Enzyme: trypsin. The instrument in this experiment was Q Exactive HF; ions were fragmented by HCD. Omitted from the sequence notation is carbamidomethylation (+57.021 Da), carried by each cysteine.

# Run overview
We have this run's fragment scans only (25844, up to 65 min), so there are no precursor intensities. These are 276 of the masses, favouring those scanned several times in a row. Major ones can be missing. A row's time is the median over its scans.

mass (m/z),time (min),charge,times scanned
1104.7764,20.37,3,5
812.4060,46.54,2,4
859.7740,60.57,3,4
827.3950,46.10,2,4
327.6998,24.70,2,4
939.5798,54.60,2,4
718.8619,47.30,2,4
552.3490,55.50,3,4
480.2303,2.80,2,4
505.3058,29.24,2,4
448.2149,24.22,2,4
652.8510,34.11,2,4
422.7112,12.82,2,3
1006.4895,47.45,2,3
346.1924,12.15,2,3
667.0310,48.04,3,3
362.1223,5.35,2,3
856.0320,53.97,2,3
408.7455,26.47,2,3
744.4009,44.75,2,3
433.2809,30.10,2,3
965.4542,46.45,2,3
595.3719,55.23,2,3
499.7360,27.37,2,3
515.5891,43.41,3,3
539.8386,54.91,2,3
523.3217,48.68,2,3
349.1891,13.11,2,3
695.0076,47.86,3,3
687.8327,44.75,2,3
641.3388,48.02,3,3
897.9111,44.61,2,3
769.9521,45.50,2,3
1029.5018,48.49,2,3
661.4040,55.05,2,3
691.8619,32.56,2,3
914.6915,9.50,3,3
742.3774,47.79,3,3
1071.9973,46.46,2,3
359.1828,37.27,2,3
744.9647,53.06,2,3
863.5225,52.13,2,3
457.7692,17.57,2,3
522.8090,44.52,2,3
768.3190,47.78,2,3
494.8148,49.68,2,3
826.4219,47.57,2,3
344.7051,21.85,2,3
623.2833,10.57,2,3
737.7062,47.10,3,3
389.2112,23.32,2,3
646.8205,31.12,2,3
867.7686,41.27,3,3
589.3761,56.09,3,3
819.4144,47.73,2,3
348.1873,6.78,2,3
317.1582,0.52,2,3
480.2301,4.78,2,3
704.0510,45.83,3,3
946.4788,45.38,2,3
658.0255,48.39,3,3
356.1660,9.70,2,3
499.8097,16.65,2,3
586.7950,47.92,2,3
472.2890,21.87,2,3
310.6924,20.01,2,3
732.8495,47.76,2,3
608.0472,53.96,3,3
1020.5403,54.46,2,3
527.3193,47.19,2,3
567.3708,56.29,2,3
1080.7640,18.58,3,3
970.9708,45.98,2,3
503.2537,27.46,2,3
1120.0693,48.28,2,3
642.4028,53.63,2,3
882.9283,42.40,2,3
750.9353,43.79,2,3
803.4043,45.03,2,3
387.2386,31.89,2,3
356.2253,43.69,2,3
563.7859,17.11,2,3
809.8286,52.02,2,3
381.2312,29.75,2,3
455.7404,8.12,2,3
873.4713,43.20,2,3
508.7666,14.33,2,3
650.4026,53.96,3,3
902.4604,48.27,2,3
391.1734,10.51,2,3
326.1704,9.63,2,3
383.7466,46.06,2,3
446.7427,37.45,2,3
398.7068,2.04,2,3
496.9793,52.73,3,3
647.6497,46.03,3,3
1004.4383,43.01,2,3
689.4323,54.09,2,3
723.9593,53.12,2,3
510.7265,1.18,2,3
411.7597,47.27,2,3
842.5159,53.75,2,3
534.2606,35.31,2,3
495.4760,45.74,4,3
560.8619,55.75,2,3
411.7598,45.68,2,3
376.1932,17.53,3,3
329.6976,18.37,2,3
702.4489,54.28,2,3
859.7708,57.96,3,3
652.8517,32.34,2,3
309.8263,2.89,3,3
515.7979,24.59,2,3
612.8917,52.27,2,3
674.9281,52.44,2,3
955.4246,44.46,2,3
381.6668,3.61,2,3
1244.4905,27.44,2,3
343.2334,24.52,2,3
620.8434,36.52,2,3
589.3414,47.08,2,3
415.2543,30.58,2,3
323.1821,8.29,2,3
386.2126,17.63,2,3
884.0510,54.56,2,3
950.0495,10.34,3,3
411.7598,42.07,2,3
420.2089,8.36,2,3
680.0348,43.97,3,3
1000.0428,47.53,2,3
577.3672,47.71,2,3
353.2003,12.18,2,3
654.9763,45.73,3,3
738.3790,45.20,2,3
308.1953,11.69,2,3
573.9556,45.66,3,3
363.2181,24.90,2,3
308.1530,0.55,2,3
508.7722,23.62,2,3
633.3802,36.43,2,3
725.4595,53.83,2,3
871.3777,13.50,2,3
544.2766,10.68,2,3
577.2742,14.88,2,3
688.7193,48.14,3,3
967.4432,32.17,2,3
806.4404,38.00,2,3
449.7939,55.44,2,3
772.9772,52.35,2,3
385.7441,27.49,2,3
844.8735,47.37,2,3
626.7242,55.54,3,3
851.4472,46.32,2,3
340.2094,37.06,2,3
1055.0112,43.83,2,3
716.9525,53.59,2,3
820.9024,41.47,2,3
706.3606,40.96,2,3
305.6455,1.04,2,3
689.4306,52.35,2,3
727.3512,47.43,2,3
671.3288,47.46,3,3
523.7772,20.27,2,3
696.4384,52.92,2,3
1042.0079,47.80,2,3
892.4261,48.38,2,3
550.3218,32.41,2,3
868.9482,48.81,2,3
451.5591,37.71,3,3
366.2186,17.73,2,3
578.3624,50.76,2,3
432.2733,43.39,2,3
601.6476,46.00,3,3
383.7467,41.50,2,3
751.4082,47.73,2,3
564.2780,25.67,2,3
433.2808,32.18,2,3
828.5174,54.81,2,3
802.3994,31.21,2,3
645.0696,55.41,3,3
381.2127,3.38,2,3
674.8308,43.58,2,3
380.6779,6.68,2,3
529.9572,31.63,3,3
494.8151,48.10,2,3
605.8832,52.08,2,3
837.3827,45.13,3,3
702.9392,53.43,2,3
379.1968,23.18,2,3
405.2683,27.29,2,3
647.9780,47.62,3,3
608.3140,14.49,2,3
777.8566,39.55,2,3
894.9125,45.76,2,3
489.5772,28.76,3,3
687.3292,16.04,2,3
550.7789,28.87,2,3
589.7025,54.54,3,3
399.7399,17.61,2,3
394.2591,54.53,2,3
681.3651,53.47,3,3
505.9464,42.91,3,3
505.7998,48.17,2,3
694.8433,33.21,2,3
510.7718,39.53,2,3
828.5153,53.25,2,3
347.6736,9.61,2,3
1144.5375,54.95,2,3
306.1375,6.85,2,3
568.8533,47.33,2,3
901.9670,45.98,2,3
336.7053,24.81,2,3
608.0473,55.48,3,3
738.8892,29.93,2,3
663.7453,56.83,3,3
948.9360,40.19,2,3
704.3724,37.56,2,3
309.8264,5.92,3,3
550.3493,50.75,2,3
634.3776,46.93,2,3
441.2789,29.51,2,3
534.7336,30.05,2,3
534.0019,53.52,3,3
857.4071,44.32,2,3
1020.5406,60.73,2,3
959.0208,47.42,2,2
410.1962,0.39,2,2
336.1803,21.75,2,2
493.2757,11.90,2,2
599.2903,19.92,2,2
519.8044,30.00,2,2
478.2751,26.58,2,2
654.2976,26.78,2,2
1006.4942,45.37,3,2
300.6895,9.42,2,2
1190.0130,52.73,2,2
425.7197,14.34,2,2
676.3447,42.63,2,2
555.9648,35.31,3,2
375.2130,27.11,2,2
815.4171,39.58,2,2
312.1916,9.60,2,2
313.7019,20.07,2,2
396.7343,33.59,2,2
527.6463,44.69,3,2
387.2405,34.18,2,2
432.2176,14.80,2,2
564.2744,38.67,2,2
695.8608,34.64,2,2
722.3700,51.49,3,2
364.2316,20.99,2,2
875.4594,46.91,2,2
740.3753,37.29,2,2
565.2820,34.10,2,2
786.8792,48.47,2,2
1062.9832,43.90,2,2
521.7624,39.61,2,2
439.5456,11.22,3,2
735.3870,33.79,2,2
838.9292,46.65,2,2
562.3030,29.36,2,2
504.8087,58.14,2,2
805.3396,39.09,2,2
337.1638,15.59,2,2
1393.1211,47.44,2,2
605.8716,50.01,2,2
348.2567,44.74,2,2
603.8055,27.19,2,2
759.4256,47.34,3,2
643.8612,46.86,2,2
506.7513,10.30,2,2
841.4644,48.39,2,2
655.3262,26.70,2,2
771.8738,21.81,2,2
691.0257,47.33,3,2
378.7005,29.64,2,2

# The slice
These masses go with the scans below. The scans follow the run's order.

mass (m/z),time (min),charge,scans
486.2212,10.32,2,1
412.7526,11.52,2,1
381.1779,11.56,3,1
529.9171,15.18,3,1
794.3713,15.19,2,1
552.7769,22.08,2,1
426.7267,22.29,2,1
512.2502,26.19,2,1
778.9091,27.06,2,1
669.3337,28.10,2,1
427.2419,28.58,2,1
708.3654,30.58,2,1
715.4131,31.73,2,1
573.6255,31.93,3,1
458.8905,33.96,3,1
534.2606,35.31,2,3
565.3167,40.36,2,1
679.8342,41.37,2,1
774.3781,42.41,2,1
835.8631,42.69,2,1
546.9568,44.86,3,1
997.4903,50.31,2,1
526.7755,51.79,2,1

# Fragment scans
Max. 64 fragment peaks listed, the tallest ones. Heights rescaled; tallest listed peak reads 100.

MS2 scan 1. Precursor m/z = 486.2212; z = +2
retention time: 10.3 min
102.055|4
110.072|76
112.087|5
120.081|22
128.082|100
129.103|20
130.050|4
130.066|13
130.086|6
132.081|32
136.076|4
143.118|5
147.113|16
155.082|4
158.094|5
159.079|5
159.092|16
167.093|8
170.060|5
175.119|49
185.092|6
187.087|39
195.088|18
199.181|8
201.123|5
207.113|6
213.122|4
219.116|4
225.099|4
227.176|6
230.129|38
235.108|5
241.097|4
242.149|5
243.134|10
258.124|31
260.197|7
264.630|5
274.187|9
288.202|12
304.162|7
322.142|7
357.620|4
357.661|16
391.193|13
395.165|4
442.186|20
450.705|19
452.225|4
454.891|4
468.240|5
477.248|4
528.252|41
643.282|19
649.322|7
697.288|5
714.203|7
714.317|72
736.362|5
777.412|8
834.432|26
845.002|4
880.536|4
Candidate: AWADHSER
Confidence in the match: very high
Not ruled out: none in contention
Peak labels: 102.055 = E immonium; 110.072 = H immonium; 112.087 = R-NH3 immonium; 158.094 = y1-NH3; 159.092 = W immonium; 175.119 = y1; 225.099 = HS internal; 230.129 = a2; 258.124 = b2; 264.630 = y4++; 304.162 = y2; 322.142 = y5++; 357.661 = y6++; 391.193 = y3; 442.186 = y7-NH3++; 450.705 = y7++; 528.252 = y4; 643.282 = y5; 697.288 = y6-NH3; 714.317 = y6

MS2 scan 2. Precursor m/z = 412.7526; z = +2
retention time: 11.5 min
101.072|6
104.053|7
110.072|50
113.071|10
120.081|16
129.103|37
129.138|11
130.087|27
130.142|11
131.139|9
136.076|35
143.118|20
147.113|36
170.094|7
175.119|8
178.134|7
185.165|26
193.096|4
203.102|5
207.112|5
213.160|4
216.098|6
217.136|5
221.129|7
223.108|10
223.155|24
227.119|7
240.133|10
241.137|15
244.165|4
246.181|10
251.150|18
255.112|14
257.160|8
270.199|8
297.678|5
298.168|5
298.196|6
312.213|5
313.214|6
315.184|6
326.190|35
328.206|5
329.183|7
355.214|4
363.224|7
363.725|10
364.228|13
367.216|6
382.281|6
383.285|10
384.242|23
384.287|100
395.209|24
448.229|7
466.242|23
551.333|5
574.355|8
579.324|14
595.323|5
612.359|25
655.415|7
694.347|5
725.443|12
Candidate: HISQIVK
Confidence in the match: high
Not ruled out: none in contention
Peak labels: 101.072 = Q immonium; 110.072 = H immonium; 129.103 = y1-H2O; 130.087 = y1-NH3; 147.113 = y1; 223.155 = a2; 244.165 = y4++; 246.181 = y2; 251.150 = b2; 329.183 = ISQ internal; 448.229 = b4-H2O; 466.242 = b4; 551.333 = a5; 574.355 = y5; 579.324 = b5

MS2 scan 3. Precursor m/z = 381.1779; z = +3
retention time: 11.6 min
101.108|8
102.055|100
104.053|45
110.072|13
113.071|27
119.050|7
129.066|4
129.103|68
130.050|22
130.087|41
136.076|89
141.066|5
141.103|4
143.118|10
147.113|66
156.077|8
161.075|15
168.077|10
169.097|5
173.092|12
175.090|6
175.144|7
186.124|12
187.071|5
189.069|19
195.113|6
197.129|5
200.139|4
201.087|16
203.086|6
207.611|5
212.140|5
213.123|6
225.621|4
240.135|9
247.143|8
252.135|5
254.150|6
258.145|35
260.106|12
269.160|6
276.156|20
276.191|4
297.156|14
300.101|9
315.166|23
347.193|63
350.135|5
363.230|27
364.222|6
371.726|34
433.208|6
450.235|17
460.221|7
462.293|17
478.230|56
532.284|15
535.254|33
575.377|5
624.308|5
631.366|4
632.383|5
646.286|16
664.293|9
Candidate: KGEYEGMAEK
Confidence in the match: very high
Not ruled out: none in contention
Peak labels: 101.108 = a1; 102.055 = E immonium; 104.053 = M immonium; 129.103 = y1-H2O; 130.087 = y1-NH3; 136.076 = Y immonium; 147.113 = y1; 161.075 = GM-CO internal; 169.097 = b2-NH3; 173.092 = AE-CO internal; 175.090 = MA-CO internal; 186.124 = b2; 187.071 = GE internal; 189.069 = GM internal; 201.087 = AE internal; 203.086 = MA internal; 258.145 = y2-H2O; 260.106 = GMA internal; 276.156 = y2; 297.156 = b3-H2O; 315.166 = b3; 347.193 = y3; 350.135 = GEY internal; 450.235 = a4; 460.221 = b4-H2O; 478.230 = b4; 535.254 = y5; 646.286 = b6-H2O; 664.293 = b6

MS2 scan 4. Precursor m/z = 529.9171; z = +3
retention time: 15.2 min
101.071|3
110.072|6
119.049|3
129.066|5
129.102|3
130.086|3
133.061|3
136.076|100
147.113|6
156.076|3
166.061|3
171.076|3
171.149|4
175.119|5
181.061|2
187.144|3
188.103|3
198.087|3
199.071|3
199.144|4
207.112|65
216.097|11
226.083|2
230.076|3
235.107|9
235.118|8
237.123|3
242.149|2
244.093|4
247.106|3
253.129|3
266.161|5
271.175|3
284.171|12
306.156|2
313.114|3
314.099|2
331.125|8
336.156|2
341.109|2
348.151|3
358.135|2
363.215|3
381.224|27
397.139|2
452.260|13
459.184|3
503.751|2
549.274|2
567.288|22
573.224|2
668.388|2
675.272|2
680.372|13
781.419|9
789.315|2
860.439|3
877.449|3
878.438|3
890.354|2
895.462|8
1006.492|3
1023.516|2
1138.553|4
Candidate: AYTNDQNTLDAPHK
Confidence in the match: very high
Not ruled out: none in contention
Peak labels: 101.071 = Q immonium; 110.072 = H immonium; 129.102 = y1-H2O; 130.086 = y1-NH3; 136.076 = Y immonium; 147.113 = y1; 188.103 = TN-CO internal; 198.087 = TN-H2O internal; 207.112 = a2; 216.097 = TN internal; 230.076 = ND internal; 235.107 = b2; 235.118 = PH internal; 244.093 = DQ internal; 266.161 = y2-H2O; 284.171 = y2; 306.156 = APH internal; 313.114 = TND-H2O internal; 331.125 = TND internal; 336.156 = b3; 358.135 = NDQ internal; 363.215 = y3-H2O; 381.224 = y3; 452.260 = y4; 459.184 = TNDQ internal; 503.751 = y9-NH3++; 549.274 = y5-H2O; 567.288 = y5; 675.272 = b6-H2O; 680.372 = y6; 781.419 = y7; 789.315 = b7-H2O; 877.449 = y8-H2O; 878.438 = y8-NH3; 890.354 = b8-H2O; 895.462 = y8; 1006.492 = y9-NH3; 1023.516 = y9; 1138.553 = y10

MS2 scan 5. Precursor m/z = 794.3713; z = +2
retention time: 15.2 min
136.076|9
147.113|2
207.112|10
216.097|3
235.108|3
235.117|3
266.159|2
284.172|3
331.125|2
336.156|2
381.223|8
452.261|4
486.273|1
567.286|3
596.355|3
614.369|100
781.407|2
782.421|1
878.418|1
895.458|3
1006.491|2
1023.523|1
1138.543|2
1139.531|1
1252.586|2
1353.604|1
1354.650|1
Same neutral mass as scan 4, in a different charge state and at about the same time. The peaks in common include scan 4's y2, y3, y4, y5, y7, y8, y9 and y10.
Candidate: AYTNDQNTLDAPHK
Confidence in the match: very high
Not ruled out: none in contention
Peak labels: 136.076 = Y immonium; 147.113 = y1; 207.112 = a2; 235.108 = b2; 266.159 = y2-H2O; 284.172 = y2; 331.125 = TND internal; 336.156 = b3; 381.223 = y3; 452.261 = y4; 567.286 = y5; 781.407 = y7; 895.458 = y8; 1006.491 = y9-NH3; 1023.523 = y9; 1138.543 = y10; 1252.586 = y11

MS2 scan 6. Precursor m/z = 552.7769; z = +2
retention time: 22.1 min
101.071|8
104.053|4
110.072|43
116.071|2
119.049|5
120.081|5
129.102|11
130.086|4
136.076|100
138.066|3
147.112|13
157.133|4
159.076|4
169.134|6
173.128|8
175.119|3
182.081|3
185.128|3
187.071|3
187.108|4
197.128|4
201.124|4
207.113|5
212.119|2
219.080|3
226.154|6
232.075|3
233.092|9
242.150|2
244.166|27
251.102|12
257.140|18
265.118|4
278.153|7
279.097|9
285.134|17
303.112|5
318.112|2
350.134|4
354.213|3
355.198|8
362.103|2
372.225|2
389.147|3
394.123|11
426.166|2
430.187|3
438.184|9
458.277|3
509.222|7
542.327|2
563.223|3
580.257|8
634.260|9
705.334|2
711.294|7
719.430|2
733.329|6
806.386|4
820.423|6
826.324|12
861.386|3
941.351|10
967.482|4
Candidate: HFYDAVQPK
Confidence in the match: very high
Not ruled out: none in contention
Peak labels: 101.071 = Q immonium; 110.072 = H immonium; 120.081 = F immonium; 129.102 = y1-H2O; 130.086 = y1-NH3; 136.076 = Y immonium; 147.112 = y1; 159.076 = DA-CO internal; 187.071 = DA internal; 226.154 = y2-H2O; 244.166 = y2; 257.140 = a2; 285.134 = b2; 350.134 = YDA internal; 354.213 = y3-H2O; 355.198 = y3-NH3; 372.225 = y3; 426.166 = FYD internal; 430.187 = b3-H2O; 542.327 = y5; 563.223 = b4; 634.260 = b5; 705.334 = a6; 733.329 = b6; 820.423 = y7; 861.386 = b7; 967.482 = y8
Likely interfering peptide: YDDMAACMK, 2+, precursor 552.71. Ions: 278.153 = y2; 279.097 = b2; 394.123 = b3; 438.184 = y3; 509.222 = y4; 580.257 = y5; 711.294 = y6; 826.324 = y7; 941.351 = y8

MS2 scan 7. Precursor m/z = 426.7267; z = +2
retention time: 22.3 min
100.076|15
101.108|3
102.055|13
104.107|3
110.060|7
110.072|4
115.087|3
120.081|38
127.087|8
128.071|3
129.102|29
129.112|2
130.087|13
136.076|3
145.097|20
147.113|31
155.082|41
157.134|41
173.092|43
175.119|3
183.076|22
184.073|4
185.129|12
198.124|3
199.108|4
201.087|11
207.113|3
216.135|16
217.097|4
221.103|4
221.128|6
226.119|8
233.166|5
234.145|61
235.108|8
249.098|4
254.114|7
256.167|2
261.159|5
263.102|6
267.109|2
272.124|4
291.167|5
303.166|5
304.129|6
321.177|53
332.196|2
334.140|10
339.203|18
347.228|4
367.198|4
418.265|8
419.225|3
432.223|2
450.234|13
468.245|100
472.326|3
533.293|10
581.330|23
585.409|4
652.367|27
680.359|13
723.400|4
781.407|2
Candidate: no peptide assigned

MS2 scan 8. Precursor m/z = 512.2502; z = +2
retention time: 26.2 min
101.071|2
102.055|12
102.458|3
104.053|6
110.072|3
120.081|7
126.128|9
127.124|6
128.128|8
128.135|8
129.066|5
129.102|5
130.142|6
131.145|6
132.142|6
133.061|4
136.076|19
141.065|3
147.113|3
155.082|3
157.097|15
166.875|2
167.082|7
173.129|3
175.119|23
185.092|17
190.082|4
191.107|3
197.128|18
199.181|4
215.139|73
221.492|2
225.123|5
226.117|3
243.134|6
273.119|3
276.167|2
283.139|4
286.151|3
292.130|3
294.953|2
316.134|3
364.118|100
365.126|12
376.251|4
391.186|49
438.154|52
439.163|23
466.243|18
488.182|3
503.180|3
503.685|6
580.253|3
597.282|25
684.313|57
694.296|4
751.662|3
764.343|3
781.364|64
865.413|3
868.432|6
Candidate: ELPSMYQR
Confidence in the match: very high
Not ruled out: none in contention
Peak labels: 101.071 = Q immonium; 102.055 = a1; 104.053 = M immonium; 136.076 = Y immonium; 157.097 = PS-CO internal; 167.082 = PS-H2O internal; 175.119 = y1; 185.092 = PS internal; 215.139 = a2; 225.123 = b2-H2O; 243.134 = b2; 286.151 = y2-NH3; 292.130 = YQ internal; 316.134 = PSM internal; 391.186 = y6++; 466.243 = y3; 580.253 = y4-NH3; 597.282 = y4; 684.313 = y5; 764.343 = y6-NH3; 781.364 = y6

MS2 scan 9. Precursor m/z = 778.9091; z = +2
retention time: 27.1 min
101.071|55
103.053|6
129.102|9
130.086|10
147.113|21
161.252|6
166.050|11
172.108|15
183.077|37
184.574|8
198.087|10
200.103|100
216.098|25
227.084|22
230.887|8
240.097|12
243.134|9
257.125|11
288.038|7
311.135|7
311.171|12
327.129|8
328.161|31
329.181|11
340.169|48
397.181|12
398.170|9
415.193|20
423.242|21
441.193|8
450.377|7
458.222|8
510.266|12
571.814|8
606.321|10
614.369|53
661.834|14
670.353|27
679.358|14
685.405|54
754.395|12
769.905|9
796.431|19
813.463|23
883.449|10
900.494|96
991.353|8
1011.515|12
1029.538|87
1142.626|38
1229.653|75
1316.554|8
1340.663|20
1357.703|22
Candidate: QQASLKLFEMAYK
Confidence in the match: moderate
Not ruled out: none in contention
Peak labels: 101.071 = a1; 129.102 = y1-H2O; 130.086 = y1-NH3; 147.113 = y1; 240.097 = b2-NH3; 257.125 = b2; 311.135 = b3-NH3; 328.161 = b3; 397.181 = b4-H2O; 398.170 = b4-NH3; 415.193 = b4; 510.266 = b5-H2O; 571.814 = y9++; 606.321 = y10-H2O++; 769.905 = parent-H2O++; 1029.538 = y8; 1142.626 = y9; 1229.653 = y10

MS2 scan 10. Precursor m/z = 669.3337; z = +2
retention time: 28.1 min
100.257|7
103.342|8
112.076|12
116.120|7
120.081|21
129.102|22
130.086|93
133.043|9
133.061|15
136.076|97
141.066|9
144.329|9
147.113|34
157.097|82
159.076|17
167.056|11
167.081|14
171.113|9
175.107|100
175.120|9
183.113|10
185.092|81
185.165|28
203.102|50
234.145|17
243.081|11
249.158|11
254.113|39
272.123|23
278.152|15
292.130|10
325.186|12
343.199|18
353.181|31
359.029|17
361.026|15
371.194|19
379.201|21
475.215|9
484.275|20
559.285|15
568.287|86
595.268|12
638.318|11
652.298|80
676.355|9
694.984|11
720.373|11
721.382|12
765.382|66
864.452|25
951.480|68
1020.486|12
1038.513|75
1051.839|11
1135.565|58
Candidate: TTPSSVLGTDTMK
Confidence in the match: very high
Not ruled out: none in contention
Peak labels: 129.102 = y1-H2O; 130.086 = y1-NH3; 141.066 = GT-H2O internal; 147.113 = y1; 159.076 = GT internal; 171.113 = LG internal; 175.107 = a2; 185.092 = b2-H2O; 203.102 = b2; 254.113 = PSS-H2O internal; 272.123 = PSS internal; 278.152 = y2; 371.194 = PSSV internal; 379.201 = y3; 484.275 = PSSVL internal; 559.285 = y11-H2O++; 568.287 = y11++; 652.298 = y6; 765.382 = y7; 864.452 = y8; 951.480 = y9; 1038.513 = y10; 1135.565 = y11

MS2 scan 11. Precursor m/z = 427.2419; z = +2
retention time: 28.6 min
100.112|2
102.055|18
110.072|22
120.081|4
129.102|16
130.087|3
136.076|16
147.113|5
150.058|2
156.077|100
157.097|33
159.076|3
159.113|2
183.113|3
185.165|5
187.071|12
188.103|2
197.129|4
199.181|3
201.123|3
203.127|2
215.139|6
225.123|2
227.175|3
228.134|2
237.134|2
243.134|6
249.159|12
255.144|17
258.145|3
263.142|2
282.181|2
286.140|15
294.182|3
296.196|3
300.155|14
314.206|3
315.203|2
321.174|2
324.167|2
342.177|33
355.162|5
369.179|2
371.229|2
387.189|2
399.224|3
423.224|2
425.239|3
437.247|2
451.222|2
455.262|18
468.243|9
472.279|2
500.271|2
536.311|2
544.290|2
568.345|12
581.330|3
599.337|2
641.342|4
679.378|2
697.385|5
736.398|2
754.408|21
Candidate: VGELISVH
Confidence in the match: very high
Not ruled out: none in contention
Peak labels: 102.055 = E immonium; 110.072 = H immonium; 129.102 = a2; 156.077 = y1; 157.097 = b2; 159.076 = GE-CO internal; 183.113 = IS-H2O internal; 187.071 = GE internal; 199.181 = LI-CO internal; 201.123 = IS internal; 215.139 = EL-CO internal; 225.123 = EL-H2O internal; 227.175 = LI internal; 228.134 = y4++; 237.134 = y2-H2O; 243.134 = EL internal; 255.144 = y2; 258.145 = a3; 286.140 = b3; 296.196 = LIS-H2O internal; 300.155 = GEL internal; 314.206 = LIS internal; 324.167 = y3-H2O; 342.177 = y3; 371.229 = a4; 399.224 = b4; 437.247 = y4-H2O; 455.262 = y4; 568.345 = y5; 581.330 = b6-H2O; 599.337 = b6; 679.378 = y6-H2O; 697.385 = y6; 736.398 = y7-H2O; 754.408 = y7

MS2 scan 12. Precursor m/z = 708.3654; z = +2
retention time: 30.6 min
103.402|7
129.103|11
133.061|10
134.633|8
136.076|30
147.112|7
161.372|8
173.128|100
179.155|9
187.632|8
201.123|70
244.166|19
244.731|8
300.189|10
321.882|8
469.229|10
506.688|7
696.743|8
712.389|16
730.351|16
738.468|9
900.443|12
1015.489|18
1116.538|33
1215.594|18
Candidate: SIVTDSTPLEEPK
Confidence in the match: very high
Not ruled out: none in contention
Peak labels: 129.103 = y1-H2O; 147.112 = y1; 173.128 = a2; 201.123 = b2; 244.166 = y2; 300.189 = b3; 469.229 = PLEE internal; 712.389 = y6; 1015.489 = y9; 1116.538 = y10; 1215.594 = y11

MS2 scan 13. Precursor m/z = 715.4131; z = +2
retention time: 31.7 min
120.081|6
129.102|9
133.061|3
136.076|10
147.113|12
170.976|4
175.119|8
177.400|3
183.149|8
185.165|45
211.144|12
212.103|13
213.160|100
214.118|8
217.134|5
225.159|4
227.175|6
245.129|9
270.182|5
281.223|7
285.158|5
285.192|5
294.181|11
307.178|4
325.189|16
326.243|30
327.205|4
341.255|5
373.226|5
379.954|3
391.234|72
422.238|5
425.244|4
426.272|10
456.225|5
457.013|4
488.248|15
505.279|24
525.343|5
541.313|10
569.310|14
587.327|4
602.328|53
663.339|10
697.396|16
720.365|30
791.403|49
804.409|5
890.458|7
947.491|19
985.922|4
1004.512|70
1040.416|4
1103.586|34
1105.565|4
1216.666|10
Candidate: VLIVGGVAGGASTATR isolated at M+1
Confidence in the match: very high
Not ruled out: none in contention
Peak labels: 175.119 = y1; 185.165 = a2; 213.160 = b2; 214.118 = VGG internal; 227.175 = LI internal; 270.182 = IVG internal; 285.158 = GGVA internal; 326.243 = b3; 327.205 = IVGG internal; 663.339 = y7; 720.365 = y8; 791.403 = y9; 890.458 = y10; 947.491 = y11; 1004.512 = y12; 1103.586 = y13; 1216.666 = y14

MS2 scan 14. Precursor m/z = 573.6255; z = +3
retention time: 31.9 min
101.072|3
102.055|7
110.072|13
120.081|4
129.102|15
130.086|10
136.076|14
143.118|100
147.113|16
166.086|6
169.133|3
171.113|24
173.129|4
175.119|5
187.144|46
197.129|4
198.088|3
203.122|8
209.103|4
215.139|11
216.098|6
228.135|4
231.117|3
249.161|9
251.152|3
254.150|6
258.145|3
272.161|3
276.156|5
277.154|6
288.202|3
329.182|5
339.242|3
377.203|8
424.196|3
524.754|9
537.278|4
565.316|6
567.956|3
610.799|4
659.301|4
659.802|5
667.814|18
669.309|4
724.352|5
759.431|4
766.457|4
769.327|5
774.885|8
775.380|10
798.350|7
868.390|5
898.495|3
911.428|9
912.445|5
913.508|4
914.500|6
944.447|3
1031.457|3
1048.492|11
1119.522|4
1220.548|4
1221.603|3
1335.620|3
Candidate: GITINTAHIEYETEK
Confidence in the match: very high
Not ruled out: none in contention
Peak labels: 102.055 = E immonium; 110.072 = H immonium; 129.102 = y1-H2O; 130.086 = y1-NH3; 136.076 = Y immonium; 143.118 = a2; 147.113 = y1; 171.113 = b2; 187.144 = IT-CO internal; 197.129 = IT-H2O internal; 198.088 = NT-H2O internal; 209.103 = AH internal; 215.139 = IT internal; 216.098 = NT internal; 228.135 = IN internal; 251.152 = HI internal; 254.150 = b3-H2O; 258.145 = y2-H2O; 272.161 = b3; 276.156 = y2; 329.182 = TIN internal; 377.203 = y3; 424.196 = NTAH internal; 524.754 = y8++; 567.956 = parent-NH3+++; 610.799 = y10++; 659.301 = y11-NH3++; 659.802 = y11-NH3++ M+1; 667.814 = y11++; 669.309 = y5; 724.352 = y12++; 774.885 = y13++; 775.380 = y13++ M+1; 798.350 = y6; 911.428 = y7; 1031.457 = y8-NH3; 1048.492 = y8; 1119.522 = y9

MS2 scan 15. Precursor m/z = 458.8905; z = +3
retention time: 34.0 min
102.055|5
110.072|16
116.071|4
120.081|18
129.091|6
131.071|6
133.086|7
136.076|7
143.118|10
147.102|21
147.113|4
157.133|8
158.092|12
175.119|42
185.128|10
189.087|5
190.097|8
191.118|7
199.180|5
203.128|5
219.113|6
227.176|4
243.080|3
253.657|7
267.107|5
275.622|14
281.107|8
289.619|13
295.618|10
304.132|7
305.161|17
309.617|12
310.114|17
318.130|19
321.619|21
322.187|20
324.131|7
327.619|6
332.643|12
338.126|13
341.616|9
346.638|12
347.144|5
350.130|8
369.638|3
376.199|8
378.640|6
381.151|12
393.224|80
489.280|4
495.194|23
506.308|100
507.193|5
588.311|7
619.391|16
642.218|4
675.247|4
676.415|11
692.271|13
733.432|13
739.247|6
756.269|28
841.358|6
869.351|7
Candidate: DGHANM[Oxidation]GGILAFR
Confidence in the match: very high
Not ruled out: none in contention
Peak labels: 110.072 = H immonium; 120.081 = F immonium; 157.133 = LA-CO internal; 158.092 = y1-NH3; 175.119 = y1; 185.128 = LA internal; 191.118 = AF-CO internal; 199.180 = IL-CO internal; 219.113 = AF internal; 227.176 = IL internal; 253.657 = y4++; 305.161 = y2-NH3; 310.114 = b3; 321.619 = b6++; 322.187 = y2; 341.616 = b7-NH3++; 350.130 = b7++; 369.638 = b8-H2O++; 376.199 = y3-NH3; 378.640 = b8++; 381.151 = b4; 393.224 = y3; 489.280 = y4-NH3; 495.194 = b5; 506.308 = y4; 619.391 = y5; 676.415 = y6; 692.271 = b8-CH4SO; 733.432 = y7; 739.247 = b8-NH3; 756.269 = b8; 841.358 = a9; 869.351 = b9

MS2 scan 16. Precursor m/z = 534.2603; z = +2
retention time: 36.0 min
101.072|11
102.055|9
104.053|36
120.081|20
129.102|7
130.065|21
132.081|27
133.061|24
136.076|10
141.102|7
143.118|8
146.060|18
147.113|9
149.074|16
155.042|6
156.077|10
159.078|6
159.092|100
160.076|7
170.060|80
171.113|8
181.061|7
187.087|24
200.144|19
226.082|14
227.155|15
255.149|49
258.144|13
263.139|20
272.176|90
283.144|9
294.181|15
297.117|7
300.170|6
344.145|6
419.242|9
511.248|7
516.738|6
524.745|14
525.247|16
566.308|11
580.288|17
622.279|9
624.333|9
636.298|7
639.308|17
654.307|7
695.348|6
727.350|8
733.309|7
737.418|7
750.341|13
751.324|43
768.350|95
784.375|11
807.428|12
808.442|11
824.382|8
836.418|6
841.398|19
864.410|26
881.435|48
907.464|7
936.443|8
Candidate: unassigned

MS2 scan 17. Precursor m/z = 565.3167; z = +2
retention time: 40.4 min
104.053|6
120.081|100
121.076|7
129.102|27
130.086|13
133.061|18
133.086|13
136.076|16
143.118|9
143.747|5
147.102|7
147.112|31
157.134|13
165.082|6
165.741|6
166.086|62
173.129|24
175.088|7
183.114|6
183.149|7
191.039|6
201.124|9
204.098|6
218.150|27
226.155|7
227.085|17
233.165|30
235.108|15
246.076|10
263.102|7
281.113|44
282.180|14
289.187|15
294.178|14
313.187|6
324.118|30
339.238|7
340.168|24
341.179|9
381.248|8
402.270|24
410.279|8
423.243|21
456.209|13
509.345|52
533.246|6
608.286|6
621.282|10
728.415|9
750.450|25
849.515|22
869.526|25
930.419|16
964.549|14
Candidate: KPIAVPSGVDF
Confidence in the match: very high
Not ruled out: none in contention
Peak labels: 120.081 = F immonium; 166.086 = y1; 226.155 = b2; 263.102 = y2-H2O; 281.113 = y2; 282.180 = PIA internal; 339.238 = b3; 341.179 = VPSG internal; 381.248 = PIAV internal; 410.279 = b4; 456.209 = PSGVD internal; 509.345 = b5; 621.282 = y6; 750.450 = b8; 849.515 = b9; 964.549 = b10

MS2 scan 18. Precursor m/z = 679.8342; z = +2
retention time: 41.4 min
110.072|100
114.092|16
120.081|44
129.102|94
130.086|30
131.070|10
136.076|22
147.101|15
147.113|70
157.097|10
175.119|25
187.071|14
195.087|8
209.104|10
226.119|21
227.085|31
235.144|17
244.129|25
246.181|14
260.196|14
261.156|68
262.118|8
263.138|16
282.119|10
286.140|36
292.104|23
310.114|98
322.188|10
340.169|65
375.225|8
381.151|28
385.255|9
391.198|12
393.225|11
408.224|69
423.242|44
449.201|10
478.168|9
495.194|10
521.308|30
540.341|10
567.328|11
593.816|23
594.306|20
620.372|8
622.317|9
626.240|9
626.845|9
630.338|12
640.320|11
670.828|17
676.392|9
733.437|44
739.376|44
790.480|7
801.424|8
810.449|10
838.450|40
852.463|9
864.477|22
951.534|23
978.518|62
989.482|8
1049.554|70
Relative to scan 15, this peptide measures about 16.00 Da lighter. Shared peaks include scan 15's b3, b4, b5, y1, y2, y3 and y7.
Candidate: DGHANMGGILAFR
Confidence in the match: very high
Not ruled out: none in contention
Peak labels: 110.072 = H immonium; 120.081 = F immonium; 175.119 = y1; 282.119 = a3; 292.104 = b3-H2O; 310.114 = b3; 322.188 = y2; 381.151 = b4; 393.225 = y3; 478.168 = b5-NH3; 495.194 = b5; 593.816 = y11++; 622.317 = y12++; 626.240 = b6; 670.828 = parent-H2O++; 733.437 = y7; 864.477 = y8; 978.518 = y9; 1049.554 = y10

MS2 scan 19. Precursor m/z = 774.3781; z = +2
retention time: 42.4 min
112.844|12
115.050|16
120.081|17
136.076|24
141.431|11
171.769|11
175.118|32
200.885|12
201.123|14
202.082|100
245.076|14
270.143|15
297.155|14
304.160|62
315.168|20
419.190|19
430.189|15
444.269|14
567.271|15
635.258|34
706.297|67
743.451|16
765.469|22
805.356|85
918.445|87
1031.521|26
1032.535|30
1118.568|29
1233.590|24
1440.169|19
Candidate: SNLDSLIVATDDER
Confidence in the match: very high
Not ruled out: none in contention
Peak labels: 175.118 = y1; 201.123 = SL internal; 202.082 = b2; 245.076 = DE internal; 297.155 = b3-H2O; 304.160 = y2; 315.168 = b3; 419.190 = y3; 430.189 = b4; 635.258 = y5; 706.297 = y6; 805.356 = y7; 918.445 = y8; 1031.521 = y9; 1118.568 = y10; 1233.590 = y11

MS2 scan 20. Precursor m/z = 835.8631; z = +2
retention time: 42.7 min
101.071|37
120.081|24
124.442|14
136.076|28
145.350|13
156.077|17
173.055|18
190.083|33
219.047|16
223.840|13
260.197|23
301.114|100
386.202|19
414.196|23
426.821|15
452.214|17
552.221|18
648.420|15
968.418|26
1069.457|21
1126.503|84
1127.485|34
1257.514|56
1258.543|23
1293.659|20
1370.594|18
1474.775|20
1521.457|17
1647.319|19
Candidate: N[Deamidated]GQLMGTFSDDEDLK
Confidence in the match: high
Not ruled out: none in contention
Peak labels: 101.071 = Q immonium; 120.081 = F immonium; 173.055 = b2; 260.197 = y2; 301.114 = b3; 386.202 = a4; 414.196 = b4; 968.418 = y8; 1069.457 = y9; 1126.503 = y10; 1257.514 = y11; 1370.594 = y12

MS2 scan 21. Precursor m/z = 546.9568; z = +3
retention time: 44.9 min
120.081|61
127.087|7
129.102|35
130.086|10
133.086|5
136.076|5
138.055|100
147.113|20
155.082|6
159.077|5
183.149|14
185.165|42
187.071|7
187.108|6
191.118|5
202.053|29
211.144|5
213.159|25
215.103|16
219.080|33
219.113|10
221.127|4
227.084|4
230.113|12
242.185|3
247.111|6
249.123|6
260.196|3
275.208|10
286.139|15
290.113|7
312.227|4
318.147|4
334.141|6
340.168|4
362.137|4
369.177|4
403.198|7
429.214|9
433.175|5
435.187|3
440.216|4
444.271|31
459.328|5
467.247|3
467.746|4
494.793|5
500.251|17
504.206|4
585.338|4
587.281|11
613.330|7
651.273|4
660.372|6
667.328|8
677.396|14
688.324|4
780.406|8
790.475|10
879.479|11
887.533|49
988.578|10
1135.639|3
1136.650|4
Candidate: AM[Oxidation]VDAFTPIW[Dioxidation]ALKK
Confidence in the match: high
Not ruled out: none in contention
Peak labels: 120.081 = F immonium; 129.102 = y1-H2O; 130.086 = y1-NH3; 147.113 = y1; 155.082 = b2-CH4SO; 219.080 = b2; 275.208 = y2; 286.139 = VDA internal; 318.147 = b3; 334.141 = DAF internal; 362.137 = M[Oxidation]VD internal; 369.177 = b4-CH4SO; 403.198 = IW[Dioxidation]A internal; 429.214 = PIW[Dioxidation] internal; 433.175 = b4; 435.187 = DAFT internal; 440.216 = b5-CH4SO; 444.271 = y7++; 459.328 = y4; 494.793 = y8++; 500.251 = PIW[Dioxidation]A internal; 504.206 = b5; 587.281 = b6-CH4SO; 613.330 = PIW[Dioxidation]AL internal; 651.273 = b6; 660.372 = y5-NH3; 677.396 = y5; 688.324 = b7-CH4SO; 790.475 = y6; 887.533 = y7; 988.578 = y8; 1135.639 = y9; 1136.650 = y9 M+1

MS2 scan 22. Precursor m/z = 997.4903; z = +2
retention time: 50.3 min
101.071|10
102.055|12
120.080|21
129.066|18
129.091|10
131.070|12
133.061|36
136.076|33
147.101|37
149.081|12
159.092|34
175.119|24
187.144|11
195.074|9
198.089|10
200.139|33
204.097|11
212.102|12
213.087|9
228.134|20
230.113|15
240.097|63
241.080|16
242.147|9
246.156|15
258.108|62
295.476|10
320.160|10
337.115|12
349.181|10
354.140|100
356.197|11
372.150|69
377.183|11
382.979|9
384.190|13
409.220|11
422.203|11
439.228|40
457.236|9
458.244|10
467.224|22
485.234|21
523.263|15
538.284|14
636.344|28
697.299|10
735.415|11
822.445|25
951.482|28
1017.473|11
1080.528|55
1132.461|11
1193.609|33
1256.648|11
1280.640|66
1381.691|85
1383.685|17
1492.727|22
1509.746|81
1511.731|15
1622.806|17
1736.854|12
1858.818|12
Candidate: EQNIQTSIEESVLNYAR
Confidence in the match: very high
Not ruled out: none in contention
Peak labels: 101.071 = Q immonium; 102.055 = a1; 136.076 = Y immonium; 175.119 = y1; 200.139 = NI-CO internal; 228.134 = NI internal; 230.113 = a2; 240.097 = b2-H2O; 241.080 = b2-NH3; 242.147 = IQ internal; 246.156 = y2; 258.108 = b2; 354.140 = b3-H2O; 372.150 = b3; 409.220 = y3; 457.236 = a4; 467.224 = b4-H2O; 485.234 = b4; 523.263 = y4; 636.344 = y5; 735.415 = y6; 822.445 = y7; 951.482 = y8; 1080.528 = y9; 1193.609 = y10; 1280.640 = y11; 1381.691 = y12; 1492.727 = y13-NH3; 1509.746 = y13; 1622.806 = y14; 1736.854 = y15

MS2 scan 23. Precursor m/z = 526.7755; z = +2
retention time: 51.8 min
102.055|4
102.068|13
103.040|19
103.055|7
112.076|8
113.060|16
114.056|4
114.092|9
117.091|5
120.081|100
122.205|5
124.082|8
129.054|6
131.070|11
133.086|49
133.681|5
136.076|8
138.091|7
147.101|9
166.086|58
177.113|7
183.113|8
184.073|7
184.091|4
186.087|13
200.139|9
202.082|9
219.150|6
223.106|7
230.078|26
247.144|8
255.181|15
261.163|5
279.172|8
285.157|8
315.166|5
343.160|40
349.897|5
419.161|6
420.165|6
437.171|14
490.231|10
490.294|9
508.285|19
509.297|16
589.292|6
Candidate: NDLFVANLF
Confidence in the match: very high
Not ruled out: none in contention
Peak labels: 120.081 = F immonium; 166.086 = y1; 186.087 = AN internal; 202.082 = a2; 219.150 = FV-CO internal; 230.078 = b2; 247.144 = FV internal; 279.172 = y2; 285.157 = VAN internal; 315.166 = a3; 343.160 = b3; 490.231 = b4; 589.292 = b5

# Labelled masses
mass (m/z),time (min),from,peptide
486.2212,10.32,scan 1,AWADHSER
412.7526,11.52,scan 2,HISQIVK
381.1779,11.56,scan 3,KGEYEGMAEK
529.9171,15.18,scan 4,AYTNDQNTLDAPHK
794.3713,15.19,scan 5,AYTNDQNTLDAPHK
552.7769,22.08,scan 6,HFYDAVQPK
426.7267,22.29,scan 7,unknown
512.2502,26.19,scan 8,ELPSMYQR
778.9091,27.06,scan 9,QQASLKLFEMAYK (uncertain)
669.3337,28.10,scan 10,TTPSSVLGTDTMK
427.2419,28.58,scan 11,VGELISVH
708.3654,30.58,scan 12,SIVTDSTPLEEPK
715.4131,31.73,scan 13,VLIVGGVAGGASTATR isolated at M+1
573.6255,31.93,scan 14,GITINTAHIEYETEK
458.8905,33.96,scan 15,DGHANM[Oxidation]GGILAFR
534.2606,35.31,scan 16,unknown
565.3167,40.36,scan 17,KPIAVPSGVDF
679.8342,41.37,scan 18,DGHANMGGILAFR
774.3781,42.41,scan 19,SNLDSLIVATDDER
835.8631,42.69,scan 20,N[Deamidated]GQLMGTFSDDEDLK
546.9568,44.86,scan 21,AM[Oxidation]VDAFTPIW[Dioxidation]ALKK
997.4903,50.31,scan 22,EQNIQTSIEESVLNYAR
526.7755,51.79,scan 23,NDLFVANLF